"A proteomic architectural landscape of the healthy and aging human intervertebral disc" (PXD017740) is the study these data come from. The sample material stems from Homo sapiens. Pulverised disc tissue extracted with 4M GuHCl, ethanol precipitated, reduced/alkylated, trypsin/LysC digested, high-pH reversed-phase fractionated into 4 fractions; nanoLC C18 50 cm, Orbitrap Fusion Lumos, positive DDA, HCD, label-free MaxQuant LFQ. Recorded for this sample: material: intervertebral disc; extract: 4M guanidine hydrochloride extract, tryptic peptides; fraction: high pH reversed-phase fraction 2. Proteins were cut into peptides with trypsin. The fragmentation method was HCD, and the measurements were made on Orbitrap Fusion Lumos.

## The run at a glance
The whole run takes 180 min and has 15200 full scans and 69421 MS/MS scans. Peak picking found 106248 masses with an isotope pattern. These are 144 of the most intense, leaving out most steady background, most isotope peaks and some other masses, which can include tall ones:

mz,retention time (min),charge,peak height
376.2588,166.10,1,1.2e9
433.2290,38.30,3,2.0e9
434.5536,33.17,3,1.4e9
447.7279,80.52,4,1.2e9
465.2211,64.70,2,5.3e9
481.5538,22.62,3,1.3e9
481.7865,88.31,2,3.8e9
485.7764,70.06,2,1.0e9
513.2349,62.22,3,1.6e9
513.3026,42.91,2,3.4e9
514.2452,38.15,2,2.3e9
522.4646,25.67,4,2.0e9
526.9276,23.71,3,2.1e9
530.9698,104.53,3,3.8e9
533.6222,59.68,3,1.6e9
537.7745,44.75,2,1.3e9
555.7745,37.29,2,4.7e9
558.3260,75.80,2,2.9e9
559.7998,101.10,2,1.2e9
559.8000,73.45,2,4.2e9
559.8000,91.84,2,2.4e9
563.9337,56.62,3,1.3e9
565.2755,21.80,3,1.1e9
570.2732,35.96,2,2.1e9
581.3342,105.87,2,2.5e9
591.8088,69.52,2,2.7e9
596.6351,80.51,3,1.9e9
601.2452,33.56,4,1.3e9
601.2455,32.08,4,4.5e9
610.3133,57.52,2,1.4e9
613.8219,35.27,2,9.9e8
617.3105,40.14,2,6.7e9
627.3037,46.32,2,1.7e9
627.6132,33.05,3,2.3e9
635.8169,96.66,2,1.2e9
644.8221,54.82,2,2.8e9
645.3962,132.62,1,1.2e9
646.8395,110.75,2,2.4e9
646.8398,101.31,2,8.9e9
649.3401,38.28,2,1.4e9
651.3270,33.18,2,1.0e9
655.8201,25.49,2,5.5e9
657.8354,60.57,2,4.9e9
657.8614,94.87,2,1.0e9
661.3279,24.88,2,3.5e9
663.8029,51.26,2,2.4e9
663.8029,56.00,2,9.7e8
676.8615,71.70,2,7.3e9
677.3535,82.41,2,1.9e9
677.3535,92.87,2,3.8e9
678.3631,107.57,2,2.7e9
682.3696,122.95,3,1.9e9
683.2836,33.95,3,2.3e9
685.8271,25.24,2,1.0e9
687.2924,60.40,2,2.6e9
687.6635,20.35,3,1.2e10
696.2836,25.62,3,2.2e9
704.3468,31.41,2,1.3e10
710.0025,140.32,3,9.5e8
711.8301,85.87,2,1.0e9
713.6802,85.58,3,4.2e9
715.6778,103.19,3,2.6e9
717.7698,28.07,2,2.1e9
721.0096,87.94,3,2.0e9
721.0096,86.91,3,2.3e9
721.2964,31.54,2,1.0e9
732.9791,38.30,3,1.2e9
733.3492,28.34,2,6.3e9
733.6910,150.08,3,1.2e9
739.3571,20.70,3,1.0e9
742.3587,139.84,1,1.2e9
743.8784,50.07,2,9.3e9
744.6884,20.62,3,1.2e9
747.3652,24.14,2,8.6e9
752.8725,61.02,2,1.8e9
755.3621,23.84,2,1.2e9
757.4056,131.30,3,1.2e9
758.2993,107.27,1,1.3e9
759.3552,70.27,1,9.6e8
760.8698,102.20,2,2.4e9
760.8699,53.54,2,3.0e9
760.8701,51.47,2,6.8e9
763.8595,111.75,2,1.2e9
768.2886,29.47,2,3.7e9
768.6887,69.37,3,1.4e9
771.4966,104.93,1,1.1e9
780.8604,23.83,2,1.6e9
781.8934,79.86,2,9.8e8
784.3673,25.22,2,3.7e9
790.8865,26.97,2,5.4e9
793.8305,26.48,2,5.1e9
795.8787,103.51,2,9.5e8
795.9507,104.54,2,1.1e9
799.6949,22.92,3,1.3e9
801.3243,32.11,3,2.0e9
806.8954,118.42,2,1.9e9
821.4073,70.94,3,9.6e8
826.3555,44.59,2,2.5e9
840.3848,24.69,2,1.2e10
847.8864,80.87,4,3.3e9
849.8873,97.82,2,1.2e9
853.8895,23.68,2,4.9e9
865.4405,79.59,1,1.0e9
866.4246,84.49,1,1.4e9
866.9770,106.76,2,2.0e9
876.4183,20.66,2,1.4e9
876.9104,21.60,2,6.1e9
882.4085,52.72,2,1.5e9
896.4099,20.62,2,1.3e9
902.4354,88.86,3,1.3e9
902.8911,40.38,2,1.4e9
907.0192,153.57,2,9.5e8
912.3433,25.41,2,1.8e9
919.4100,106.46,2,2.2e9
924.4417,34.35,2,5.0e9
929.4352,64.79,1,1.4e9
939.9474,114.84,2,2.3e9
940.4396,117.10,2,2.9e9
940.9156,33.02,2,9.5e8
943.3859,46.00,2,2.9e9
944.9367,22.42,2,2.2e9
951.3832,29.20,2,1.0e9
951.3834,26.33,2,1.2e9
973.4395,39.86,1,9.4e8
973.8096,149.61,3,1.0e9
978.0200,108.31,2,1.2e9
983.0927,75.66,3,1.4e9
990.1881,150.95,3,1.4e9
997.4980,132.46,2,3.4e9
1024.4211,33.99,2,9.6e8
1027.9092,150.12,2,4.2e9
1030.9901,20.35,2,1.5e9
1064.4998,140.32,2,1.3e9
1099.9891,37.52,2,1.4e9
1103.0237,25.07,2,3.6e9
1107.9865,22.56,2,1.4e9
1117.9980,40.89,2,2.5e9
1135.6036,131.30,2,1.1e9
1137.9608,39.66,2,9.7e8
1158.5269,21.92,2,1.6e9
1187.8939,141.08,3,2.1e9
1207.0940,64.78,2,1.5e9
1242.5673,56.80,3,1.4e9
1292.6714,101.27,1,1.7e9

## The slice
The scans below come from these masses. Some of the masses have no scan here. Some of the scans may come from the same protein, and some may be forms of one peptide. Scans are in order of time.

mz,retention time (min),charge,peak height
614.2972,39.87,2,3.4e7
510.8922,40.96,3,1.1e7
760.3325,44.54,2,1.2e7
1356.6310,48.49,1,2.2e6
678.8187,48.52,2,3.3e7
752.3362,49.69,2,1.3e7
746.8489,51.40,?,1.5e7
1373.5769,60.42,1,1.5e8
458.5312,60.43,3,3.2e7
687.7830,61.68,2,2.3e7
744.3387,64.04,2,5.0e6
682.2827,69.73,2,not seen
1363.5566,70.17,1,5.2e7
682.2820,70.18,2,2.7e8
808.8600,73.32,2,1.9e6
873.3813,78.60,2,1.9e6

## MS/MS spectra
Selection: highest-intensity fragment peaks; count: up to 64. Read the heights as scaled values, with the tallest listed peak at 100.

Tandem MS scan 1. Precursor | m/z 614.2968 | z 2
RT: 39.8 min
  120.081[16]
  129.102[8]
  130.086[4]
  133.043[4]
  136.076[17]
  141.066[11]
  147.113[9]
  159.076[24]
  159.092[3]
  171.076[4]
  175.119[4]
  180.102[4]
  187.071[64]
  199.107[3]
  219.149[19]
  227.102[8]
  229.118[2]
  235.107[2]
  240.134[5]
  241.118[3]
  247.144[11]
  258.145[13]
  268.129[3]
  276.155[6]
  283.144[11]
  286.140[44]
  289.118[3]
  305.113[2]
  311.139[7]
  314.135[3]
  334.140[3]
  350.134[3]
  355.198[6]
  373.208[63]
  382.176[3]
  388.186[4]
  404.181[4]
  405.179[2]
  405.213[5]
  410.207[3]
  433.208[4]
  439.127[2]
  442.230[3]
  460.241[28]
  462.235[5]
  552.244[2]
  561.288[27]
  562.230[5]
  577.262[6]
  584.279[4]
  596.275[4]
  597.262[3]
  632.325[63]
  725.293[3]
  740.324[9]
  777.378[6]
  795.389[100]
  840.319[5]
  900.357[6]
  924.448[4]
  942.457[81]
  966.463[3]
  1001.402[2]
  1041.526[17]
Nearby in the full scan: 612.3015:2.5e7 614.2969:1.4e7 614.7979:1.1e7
Marked peaks:
120.081  Imm-F
129.102  y1-H2O
130.086  y1-NH3
136.076  Imm-Y
147.113  y1
159.076  a2
187.071  b2
199.107  int PE-CO
219.149  int VF-CO
227.102  int PE
229.118  int EV
235.107  int YA
247.144  int VF
258.145  a3
268.129  b3-H2O
276.155  y2
283.144  int FY-CO
286.140  b3
311.139  int FY
314.135  int SPE
355.198  y3-H2O
373.208  y3
382.176  int FYA
405.213  a4
410.207  int VFY
433.208  b4
442.230  y4-H2O
460.241  y4
561.288  y5
596.275  b5
632.325  y6
777.378  y7-H2O
795.389  y7
924.448  y8-H2O
942.457  y8
1041.526  y9
Suggested sequence: GEVFYATSPEK
Estimated confidence: confident, 99%
Also possible: n/a
Source protein: Aggrecan core protein (ACAN, P16112)

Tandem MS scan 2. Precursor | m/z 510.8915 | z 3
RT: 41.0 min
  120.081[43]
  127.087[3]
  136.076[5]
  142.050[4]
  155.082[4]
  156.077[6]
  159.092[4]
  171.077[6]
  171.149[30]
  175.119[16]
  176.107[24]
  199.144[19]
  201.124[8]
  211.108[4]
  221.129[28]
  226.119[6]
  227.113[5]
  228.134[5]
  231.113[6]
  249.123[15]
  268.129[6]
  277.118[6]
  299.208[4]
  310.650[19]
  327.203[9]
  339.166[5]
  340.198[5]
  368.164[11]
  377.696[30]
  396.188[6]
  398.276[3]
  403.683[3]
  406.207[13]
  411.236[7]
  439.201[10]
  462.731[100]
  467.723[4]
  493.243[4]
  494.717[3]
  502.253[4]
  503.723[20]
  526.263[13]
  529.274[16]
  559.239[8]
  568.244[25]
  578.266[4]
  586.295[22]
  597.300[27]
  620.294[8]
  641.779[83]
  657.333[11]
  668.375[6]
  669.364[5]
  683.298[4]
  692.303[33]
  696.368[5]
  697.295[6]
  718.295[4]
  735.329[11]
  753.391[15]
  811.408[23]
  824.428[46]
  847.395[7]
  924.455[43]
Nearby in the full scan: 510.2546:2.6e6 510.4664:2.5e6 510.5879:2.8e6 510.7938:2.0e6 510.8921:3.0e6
Marked peaks:
120.081  Imm-F
175.119  y1
221.129  a2
231.113  b2-H2O
249.123  b2
310.650  y4++
368.164  y5++
396.188  b3
403.683  y6++
439.201  y7++
494.717  y8-H2O++
503.723  y8++
559.239  y9-H2O++
568.244  y9++
620.294  y4
641.779  y10++
683.298  y11-H2O++
692.303  y11++
718.295  y5-NH3
Suggested sequence: FTFQ(+0.98)EAAN(+0.98)EC(+57.02)RR
Estimated confidence: confident, 99%
Also possible: n/a
Source protein: Aggrecan core protein (ACAN, P16112)

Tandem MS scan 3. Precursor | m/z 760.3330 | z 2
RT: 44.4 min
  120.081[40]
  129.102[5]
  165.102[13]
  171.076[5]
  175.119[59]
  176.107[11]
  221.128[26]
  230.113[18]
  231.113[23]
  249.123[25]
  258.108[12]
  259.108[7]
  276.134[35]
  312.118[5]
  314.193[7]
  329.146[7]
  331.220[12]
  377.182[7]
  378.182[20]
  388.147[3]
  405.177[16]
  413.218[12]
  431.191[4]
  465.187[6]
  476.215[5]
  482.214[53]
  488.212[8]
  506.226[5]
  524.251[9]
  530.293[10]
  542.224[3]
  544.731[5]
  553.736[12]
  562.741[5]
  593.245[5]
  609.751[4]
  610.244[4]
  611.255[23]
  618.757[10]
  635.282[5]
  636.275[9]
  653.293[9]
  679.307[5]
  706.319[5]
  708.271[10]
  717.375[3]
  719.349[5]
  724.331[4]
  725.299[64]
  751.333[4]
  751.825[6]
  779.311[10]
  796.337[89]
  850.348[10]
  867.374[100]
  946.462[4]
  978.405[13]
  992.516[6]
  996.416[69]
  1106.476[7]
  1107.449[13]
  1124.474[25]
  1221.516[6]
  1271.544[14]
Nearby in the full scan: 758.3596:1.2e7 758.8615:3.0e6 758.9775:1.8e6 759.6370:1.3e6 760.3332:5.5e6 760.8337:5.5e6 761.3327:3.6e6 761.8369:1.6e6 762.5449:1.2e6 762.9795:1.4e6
Compared with scan 2, this peptide measures about 11.00 Da lighter. Recurring here: scan 2's b2 and y1. Moved by the same mass, divided by the ion's charge: that scan's y9++ to 562.741, y10++ to 636.275.
Marked peaks:
120.081  Imm-F
175.119  y1
221.128  a2
230.113  int QE-CO
231.113  b2-H2O
249.123  b2
258.108  int QE
276.134  int FQ
314.193  y2-NH3
329.146  int QEA
331.220  y2
377.182  int TFQ
378.182  b3-H2O
405.177  int FQE
465.187  y3-NH3
476.215  int FQEA
482.214  y3
506.226  int TFQE
524.251  b4
553.736  y9-H2O++
562.741  y9++
593.245  y4-H2O
611.255  y4
635.282  b5-H2O
636.275  y10++
653.293  b5
706.319  b6-H2O
708.271  y5-NH3
724.331  b6
725.299  y5
751.333  prec-H2O++
751.825  prec-NH3++
779.311  y6-NH3
796.337  y6
850.348  y7-NH3
867.374  y7
978.405  y8-H2O
996.416  y8
1107.449  y9-NH3
1124.474  y9
1271.544  y10
Suggested sequence: FTFQEAANEC(+47.98)RR
Estimated confidence: probable, 90%
Also possible: n/a
Source protein: Aggrecan core protein (ACAN, P16112)

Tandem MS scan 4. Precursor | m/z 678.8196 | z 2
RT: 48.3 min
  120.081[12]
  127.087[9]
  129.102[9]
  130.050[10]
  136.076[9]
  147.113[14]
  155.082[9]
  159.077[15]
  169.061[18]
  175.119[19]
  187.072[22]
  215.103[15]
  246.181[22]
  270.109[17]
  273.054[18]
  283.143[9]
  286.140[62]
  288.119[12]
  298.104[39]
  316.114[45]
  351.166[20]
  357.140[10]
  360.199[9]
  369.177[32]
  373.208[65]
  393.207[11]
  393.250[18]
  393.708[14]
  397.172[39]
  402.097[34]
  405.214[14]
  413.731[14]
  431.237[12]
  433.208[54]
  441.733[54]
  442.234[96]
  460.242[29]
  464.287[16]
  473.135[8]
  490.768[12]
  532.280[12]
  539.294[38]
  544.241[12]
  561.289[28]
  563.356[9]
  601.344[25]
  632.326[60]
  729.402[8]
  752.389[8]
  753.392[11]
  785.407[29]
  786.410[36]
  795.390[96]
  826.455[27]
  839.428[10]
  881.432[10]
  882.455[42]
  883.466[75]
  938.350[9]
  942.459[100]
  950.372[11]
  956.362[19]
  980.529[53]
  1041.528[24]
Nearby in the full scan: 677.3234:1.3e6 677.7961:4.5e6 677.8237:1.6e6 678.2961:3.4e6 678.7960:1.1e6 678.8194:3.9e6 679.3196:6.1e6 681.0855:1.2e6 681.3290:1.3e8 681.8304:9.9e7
Relative to scan 1, this peptide measures about 129.05 Da heavier. Shared peaks include scan 1's y1, y3, y4, y5, y6, y7, y8 and y9. Shifted by that mass: that scan's b2 to 316.114 (b3 here).
Marked peaks:
120.081  Imm-F
129.102  y1-H2O
136.076  Imm-Y
147.113  y1
159.077  a2
169.061  b2-H2O
187.072  b2
286.140  int GEV
288.119  a3
298.104  b3-H2O
316.114  b3
373.208  y3
397.172  b4-H2O
433.208  int GEVF
442.234  y4-H2O
460.242  y4
544.241  b5-H2O
561.289  y5
632.326  y6
795.390  y7
942.459  y8
1041.528  y9
Suggested sequence: EGEVFYATSPEK
Estimated confidence: confident, 99%
Also possible: n/a
Source protein: Aggrecan core protein (ACAN, P16112)

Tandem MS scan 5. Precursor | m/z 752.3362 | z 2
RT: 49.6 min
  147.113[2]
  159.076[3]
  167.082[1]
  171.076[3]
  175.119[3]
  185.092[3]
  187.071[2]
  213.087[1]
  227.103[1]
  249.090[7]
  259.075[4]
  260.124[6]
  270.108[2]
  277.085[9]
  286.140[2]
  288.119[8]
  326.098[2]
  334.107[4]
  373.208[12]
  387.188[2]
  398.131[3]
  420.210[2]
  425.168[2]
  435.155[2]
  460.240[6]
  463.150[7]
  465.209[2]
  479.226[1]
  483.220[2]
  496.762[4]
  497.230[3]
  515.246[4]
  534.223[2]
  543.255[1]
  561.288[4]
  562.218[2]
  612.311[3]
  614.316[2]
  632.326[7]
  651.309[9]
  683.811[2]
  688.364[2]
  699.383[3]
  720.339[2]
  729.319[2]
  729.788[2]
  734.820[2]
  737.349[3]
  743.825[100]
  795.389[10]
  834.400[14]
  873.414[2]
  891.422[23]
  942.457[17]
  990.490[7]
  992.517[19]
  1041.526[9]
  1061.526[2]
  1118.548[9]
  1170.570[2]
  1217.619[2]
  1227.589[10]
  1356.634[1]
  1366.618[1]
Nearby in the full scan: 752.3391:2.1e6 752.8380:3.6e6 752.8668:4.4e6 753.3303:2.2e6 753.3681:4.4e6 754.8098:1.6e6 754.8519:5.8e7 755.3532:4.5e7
Compared with scan 4, the neutral mass is about 147.03 Da heavier. The peaks in common include that scan's y1, y3, y4, y5, y6, y7, y8 and y9. Shifted by that mass: scan 4's b2 to 334.107 (b3 here), b3 to 463.150 (b4 here).
Marked peaks:
147.113  y1
159.076  int EG-CO
167.082  int SP-H2O
185.092  int SP
187.071  int EG
213.087  b2-CH4SO
227.103  int PE
249.090  a2
259.075  b2-H2O
260.124  int ATS
270.108  b3-CH4SO
277.085  b2
286.140  int GEV
334.107  b3
373.208  y3
435.155  a4
460.240  y4
463.150  b4
534.223  a5
561.288  y5
562.218  b5
614.316  y6-H2O
632.326  y6
720.339  prec-CH4SO++
743.825  prec-NH3++
795.389  y7
942.457  y8
1041.526  y9
1170.570  y10
1227.589  y11
1356.634  y12
Suggested sequence: M(+15.99)EGEVFYATSPEK
Estimated confidence: confident, 99%
Also possible: n/a
Source protein: Aggrecan core protein (ACAN, P16112)

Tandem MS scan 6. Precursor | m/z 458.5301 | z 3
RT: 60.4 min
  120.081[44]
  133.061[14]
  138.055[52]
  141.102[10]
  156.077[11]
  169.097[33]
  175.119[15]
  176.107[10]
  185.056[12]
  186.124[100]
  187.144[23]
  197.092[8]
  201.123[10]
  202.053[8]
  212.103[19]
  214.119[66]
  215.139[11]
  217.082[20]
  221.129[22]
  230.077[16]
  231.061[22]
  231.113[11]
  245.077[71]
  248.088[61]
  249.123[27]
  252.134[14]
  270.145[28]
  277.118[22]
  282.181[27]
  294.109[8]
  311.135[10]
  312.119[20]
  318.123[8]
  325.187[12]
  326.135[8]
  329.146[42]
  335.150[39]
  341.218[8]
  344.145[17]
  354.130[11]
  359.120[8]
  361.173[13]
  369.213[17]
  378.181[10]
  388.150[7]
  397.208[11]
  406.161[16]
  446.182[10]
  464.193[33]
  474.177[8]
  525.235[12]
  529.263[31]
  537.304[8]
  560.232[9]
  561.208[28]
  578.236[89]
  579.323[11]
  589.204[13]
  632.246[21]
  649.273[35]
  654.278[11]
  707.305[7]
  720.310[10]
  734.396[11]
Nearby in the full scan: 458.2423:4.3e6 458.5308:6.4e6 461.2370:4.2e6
Marked peaks:
120.081  Imm-F
175.119  y1
221.129  a2
231.113  b2-H2O
249.123  b2
318.123  y2-NH3
335.150  y2
378.181  b3-H2O
388.150  int FQ(+0.98)E-H2O
406.161  int FQ(+0.98)E
446.182  y3-H2O
464.193  y3
525.235  b4
561.208  y4-NH3
578.236  y4
632.246  y5-NH3
649.273  y5
654.278  b5
707.305  b6-H2O
720.310  y6
Suggested sequence: FTFQ(+0.98)EAANEC(+57.02)R
Estimated confidence: confident, 99%
Also possible: n/a
Source protein: Aggrecan core protein (ACAN, P16112)

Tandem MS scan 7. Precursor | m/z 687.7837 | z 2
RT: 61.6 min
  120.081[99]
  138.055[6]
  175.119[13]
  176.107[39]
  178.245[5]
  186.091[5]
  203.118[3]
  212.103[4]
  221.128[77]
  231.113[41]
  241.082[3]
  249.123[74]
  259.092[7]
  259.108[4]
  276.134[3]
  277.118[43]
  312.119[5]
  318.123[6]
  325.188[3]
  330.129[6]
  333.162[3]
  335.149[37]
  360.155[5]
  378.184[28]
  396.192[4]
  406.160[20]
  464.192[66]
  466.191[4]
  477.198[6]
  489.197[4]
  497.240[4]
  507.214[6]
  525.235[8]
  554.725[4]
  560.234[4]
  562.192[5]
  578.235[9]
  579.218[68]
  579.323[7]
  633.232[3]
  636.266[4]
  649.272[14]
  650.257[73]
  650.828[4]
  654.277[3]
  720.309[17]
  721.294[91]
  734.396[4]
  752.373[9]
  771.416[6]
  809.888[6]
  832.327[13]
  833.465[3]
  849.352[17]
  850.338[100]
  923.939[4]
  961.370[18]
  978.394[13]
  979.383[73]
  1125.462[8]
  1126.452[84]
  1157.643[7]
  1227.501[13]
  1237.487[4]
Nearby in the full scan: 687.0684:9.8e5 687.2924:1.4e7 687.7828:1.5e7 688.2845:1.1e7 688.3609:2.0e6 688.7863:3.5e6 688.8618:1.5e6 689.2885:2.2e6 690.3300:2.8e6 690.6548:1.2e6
Relative to scan 6, this peptide measures about 0.98 Da heavier. Recurring here: scan 6's b2, b4, b5, y1, y2 and y3. Shifted by that mass: that scan's y4 to 579.218, y5 to 650.257, y6 to 721.294.
Marked peaks:
120.081  Imm-F
175.119  y1
221.128  a2
231.113  b2-H2O
241.082  int Q(+0.98)E-H2O
249.123  b2
259.092  int Q(+0.98)E
277.118  int FQ(+0.98)
312.119  int Q(+0.98)EA-H2O
318.123  y2-NH3
330.129  int Q(+0.98)EA
335.149  y2
378.184  b3-H2O
396.192  b3
406.160  int FQ(+0.98)E
464.192  y3
477.198  int FQ(+0.98)EA
497.240  a4
525.235  b4
554.725  y9-H2O++
562.192  y4-NH3
579.218  y4
633.232  y5-NH3
636.266  b5-H2O
650.257  y5
654.277  b5
721.294  y6
832.327  y7-H2O
850.338  y7
961.370  y8-H2O
979.383  y8
1126.452  y9
1227.501  y10
Suggested sequence: FTFQ(+0.98)EAAN(+0.98)EC(+57.02)R
Estimated confidence: confident, 99%
Also possible: n/a
Source protein: Aggrecan core protein (ACAN, P16112)

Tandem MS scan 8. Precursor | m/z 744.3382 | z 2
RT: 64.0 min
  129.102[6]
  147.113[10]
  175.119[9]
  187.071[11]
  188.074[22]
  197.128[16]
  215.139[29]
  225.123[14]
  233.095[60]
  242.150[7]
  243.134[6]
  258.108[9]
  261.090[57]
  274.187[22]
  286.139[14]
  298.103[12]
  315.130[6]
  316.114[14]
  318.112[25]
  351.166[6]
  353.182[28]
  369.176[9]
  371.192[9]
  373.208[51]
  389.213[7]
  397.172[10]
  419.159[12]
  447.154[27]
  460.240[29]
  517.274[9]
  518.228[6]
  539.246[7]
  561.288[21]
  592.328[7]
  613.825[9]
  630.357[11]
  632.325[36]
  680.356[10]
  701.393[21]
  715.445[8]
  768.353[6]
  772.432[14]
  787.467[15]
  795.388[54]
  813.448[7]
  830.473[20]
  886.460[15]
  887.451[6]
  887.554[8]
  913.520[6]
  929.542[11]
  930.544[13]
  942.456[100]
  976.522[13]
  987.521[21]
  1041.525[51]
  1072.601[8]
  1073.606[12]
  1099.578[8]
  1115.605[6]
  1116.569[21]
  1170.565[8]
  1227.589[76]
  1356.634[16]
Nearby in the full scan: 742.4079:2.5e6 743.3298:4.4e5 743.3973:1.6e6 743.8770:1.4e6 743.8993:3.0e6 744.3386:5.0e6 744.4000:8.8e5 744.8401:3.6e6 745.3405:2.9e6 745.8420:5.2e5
Against scan 5, the neutral mass is about 16.00 Da lighter. Shared peaks include scan 5's y5, y6, y7, y8, y9, y10, y11 and y12. Shifted by that mass: that scan's b2 to 261.090, b3 to 318.112, b4 to 447.154.
Marked peaks:
129.102  y1-H2O
147.113  y1
187.071  int EG
233.095  a2
261.090  b2
286.139  int GEV
298.103  int EGE-H2O
316.114  int EGE
318.112  b3
373.208  y3
419.159  a4
447.154  b4
460.240  y4
539.246  int EVFY
561.288  y5
632.325  y6
795.388  y7
942.456  y8
1041.525  y9
1170.565  y10
1227.589  y11
1356.634  y12
Suggested sequence: MEGEVFYATSPEK
Estimated confidence: confident, 99%
Also possible: n/a
Source protein: Aggrecan core protein (ACAN, P16112)

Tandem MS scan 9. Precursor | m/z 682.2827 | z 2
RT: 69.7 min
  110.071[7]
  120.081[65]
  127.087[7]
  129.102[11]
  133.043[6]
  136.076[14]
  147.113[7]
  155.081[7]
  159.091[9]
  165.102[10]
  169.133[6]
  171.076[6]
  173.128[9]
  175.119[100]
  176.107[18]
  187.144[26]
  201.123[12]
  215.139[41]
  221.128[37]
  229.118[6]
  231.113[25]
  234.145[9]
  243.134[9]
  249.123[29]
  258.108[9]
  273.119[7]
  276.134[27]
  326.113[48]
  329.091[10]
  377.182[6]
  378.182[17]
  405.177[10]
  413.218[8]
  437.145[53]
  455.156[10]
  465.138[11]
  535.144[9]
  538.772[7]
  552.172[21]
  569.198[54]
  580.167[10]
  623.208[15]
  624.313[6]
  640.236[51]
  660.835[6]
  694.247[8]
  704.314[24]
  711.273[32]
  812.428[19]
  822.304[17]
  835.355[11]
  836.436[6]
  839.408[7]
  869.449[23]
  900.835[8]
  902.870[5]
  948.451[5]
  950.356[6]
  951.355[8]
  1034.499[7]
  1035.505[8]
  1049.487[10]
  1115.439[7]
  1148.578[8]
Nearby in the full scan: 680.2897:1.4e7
Relative to scan 3, this peptide measures about 156.10 Da lighter. The peaks in common include scan 3's b2 and y1. Shifted by that mass: that scan's y3 to 326.113 (y2 here), y4 to 455.156 (y3 here), y5 to 569.198 (y4 here), y6 to 640.236 (y5 here), y7 to 711.273 (y6 here).
Marked peaks:
120.081  Imm-F
175.119  y1
221.128  a2
231.113  b2-H2O
249.123  b2
258.108  int QE
276.134  int FQ
326.113  y2
377.182  int TFQ
378.182  b3-H2O
405.177  int FQE
437.145  y3-H2O
455.156  y3
552.172  y4-NH3
569.198  y4
623.208  y5-NH3
640.236  y5
694.247  y6-NH3
711.273  y6
822.304  y7-H2O
950.356  y8-H2O
951.355  y8-NH3
1115.439  y9
Suggested sequence: FTFQEAANEC(+47.98)R
Estimated confidence: probable, 90%
Also possible: n/a
Source protein: Aggrecan core protein (ACAN, P16112)

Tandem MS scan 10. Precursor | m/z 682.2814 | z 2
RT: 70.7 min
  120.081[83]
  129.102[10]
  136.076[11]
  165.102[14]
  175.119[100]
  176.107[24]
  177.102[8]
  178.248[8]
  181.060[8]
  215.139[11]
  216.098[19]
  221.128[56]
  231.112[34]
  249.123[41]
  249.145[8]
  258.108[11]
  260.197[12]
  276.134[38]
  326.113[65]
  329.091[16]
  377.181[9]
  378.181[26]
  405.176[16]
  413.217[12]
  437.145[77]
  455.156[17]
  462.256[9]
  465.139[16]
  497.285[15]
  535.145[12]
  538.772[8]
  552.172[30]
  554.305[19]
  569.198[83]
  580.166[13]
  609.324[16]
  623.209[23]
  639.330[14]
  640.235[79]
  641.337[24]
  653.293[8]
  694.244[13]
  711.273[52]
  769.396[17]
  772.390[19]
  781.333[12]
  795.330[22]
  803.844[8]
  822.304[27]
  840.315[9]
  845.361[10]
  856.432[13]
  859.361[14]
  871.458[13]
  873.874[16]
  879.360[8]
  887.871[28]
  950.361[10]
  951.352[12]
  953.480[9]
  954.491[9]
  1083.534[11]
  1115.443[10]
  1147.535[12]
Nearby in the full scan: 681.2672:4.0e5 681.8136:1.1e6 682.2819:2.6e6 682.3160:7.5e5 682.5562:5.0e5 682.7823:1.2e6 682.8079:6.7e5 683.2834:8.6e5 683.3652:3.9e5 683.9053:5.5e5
The same precursor as scan 9. Recurring here: scan 9's b2, y1, y2, y3, y4, y5, y6 and y9.
Marked peaks:
120.081  Imm-F
175.119  y1
221.128  a2
231.112  b2-H2O
249.123  b2
258.108  int QE
276.134  int FQ
326.113  y2
377.181  int TFQ
378.181  b3-H2O
405.176  int FQE
437.145  y3-H2O
455.156  y3
552.172  y4-NH3
569.198  y4
623.209  y5-NH3
640.235  y5
653.293  b5
694.244  y6-NH3
711.273  y6
822.304  y7-H2O
840.315  y7
950.361  y8-H2O
951.352  y8-NH3
1115.443  y9
Suggested sequence: FTFQEAANEC(+47.98)R
Estimated confidence: probable, 90%
Also possible: n/a
Source protein: Aggrecan core protein (ACAN, P16112)

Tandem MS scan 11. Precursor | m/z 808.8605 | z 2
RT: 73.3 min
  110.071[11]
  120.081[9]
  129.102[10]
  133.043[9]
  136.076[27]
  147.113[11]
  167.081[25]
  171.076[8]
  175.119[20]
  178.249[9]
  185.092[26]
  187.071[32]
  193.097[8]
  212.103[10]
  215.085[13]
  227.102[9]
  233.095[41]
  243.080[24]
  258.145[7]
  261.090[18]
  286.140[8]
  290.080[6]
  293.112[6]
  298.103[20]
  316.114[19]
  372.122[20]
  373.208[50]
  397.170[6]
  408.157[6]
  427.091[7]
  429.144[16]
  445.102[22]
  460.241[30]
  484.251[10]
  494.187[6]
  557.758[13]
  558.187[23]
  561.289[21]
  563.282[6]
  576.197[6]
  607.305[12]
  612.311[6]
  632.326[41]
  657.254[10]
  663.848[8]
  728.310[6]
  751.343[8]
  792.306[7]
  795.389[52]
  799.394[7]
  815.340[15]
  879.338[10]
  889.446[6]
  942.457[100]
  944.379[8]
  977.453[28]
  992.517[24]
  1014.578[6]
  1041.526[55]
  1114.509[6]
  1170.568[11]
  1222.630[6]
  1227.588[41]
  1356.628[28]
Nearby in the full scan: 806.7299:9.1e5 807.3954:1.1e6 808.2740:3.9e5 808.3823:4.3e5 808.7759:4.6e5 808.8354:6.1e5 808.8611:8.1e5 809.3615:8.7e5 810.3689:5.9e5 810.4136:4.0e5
Relative to scan 8, this peptide measures about 129.04 Da heavier. Shared peaks include scan 8's y5, y6, y7, y8, y9, y10, y11 and y12. Moved by the same mass: scan 8's b4 to 576.197 (b5 here).
Marked peaks:
120.081  Imm-F
129.102  y1-H2O
136.076  Imm-Y
147.113  y1
167.081  int SP-H2O
185.092  int SP
187.071  int EG
227.102  int PE
233.095  a2
243.080  b2-H2O
258.145  y2-H2O
261.090  b2
286.140  int GEV
298.103  int EGE-H2O
316.114  int EGE
372.122  b3-H2O
373.208  y3
429.144  b4-H2O
460.241  y4
558.187  b5-H2O
561.289  y5
576.197  b5
632.326  y6
657.254  b6-H2O
795.389  y7
942.457  y8
1041.526  y9
1170.568  y10
1227.588  y11
1356.628  y12
Suggested sequence: EMEGEVFYATSPEK
Estimated confidence: confident, 99%
Also possible: n/a
Source protein: Aggrecan core protein (ACAN, P16112)

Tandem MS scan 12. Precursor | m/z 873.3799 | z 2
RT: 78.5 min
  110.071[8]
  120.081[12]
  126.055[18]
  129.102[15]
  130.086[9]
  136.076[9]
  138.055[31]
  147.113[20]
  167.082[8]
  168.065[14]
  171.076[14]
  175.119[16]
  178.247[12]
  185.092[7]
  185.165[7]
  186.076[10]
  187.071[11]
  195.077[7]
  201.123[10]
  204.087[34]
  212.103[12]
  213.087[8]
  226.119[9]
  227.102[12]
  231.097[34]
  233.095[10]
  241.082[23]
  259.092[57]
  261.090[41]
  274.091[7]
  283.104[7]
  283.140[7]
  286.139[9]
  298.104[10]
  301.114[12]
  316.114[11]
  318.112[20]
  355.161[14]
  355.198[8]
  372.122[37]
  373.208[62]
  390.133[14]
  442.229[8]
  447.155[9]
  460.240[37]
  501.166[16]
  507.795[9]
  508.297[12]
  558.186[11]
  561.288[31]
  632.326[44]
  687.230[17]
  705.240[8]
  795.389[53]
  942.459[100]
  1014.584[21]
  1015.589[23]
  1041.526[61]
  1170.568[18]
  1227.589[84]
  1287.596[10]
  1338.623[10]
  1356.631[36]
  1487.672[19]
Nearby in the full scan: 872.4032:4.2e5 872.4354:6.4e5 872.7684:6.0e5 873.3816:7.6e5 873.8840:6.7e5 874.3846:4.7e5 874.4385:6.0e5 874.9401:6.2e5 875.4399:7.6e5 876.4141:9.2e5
Relative to scan 11, this peptide measures about 129.04 Da heavier. The peaks in common include scan 11's y5, y6, y7, y8, y9, y10, y11 and y12. Shifted by that mass: scan 11's b2 to 390.133 (b3 here), b5 to 705.240 (b6 here).
Marked peaks:
120.081  Imm-F
129.102  y1-H2O
130.086  y1-NH3
136.076  Imm-Y
147.113  y1
167.082  int SP-H2O
185.092  int SP
187.071  int EG
227.102  int PE
231.097  a2
233.095  int EM-CO
241.082  b2-H2O
259.092  b2
261.090  int EM
286.139  int GEV
298.104  int EGE-H2O
316.114  int EGE
318.112  int MEG
355.198  y3-H2O
372.122  b3-H2O
373.208  y3
390.133  b3
442.229  y4-H2O
447.155  int EMEG
460.240  y4
501.166  b4-H2O
558.186  b5-H2O
561.288  y5
632.326  y6
687.230  b6-H2O
705.240  b6
795.389  y7
942.459  y8
1041.526  y9
1170.568  y10
1227.589  y11
1338.623  y12-H2O
1356.631  y12
1487.672  y13
Suggested sequence: EEMEGEVFYATSPEK
Estimated confidence: confident, 99%
Also possible: n/a
Source protein: Aggrecan core protein (ACAN, P16112)

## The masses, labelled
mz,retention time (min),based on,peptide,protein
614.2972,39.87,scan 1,GEVFYATSPEK,ACAN
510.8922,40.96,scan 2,FTFQ(+0.98)EAAN(+0.98)EC(+57.02)RR,ACAN
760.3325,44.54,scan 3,FTFQEAANEC(+47.98)RR,ACAN
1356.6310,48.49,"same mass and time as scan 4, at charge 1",EGEVFYATSPEK,ACAN
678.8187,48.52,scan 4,EGEVFYATSPEK,ACAN
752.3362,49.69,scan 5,M(+15.99)EGEVFYATSPEK,ACAN
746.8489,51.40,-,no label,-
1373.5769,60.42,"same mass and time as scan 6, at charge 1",FTFQ(+0.98)EAANEC(+57.02)R,ACAN
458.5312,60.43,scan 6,FTFQ(+0.98)EAANEC(+57.02)R,ACAN
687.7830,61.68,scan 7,FTFQ(+0.98)EAAN(+0.98)EC(+57.02)R,ACAN
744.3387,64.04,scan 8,MEGEVFYATSPEK,ACAN
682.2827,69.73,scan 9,FTFQEAANEC(+47.98)R,ACAN
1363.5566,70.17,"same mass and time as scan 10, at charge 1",FTFQEAANEC(+47.98)R,ACAN
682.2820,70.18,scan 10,FTFQEAANEC(+47.98)R,ACAN
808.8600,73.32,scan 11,EMEGEVFYATSPEK,ACAN
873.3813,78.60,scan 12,EEMEGEVFYATSPEK,ACAN

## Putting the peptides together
- Scans 1, 2, 3, 4, 5, 6, 7, 8, 9, 10, 11 and 12: 7 peptides of Aggrecan core protein (ACAN, P16112). These scans cover residues 249-275 of its 2530 residues.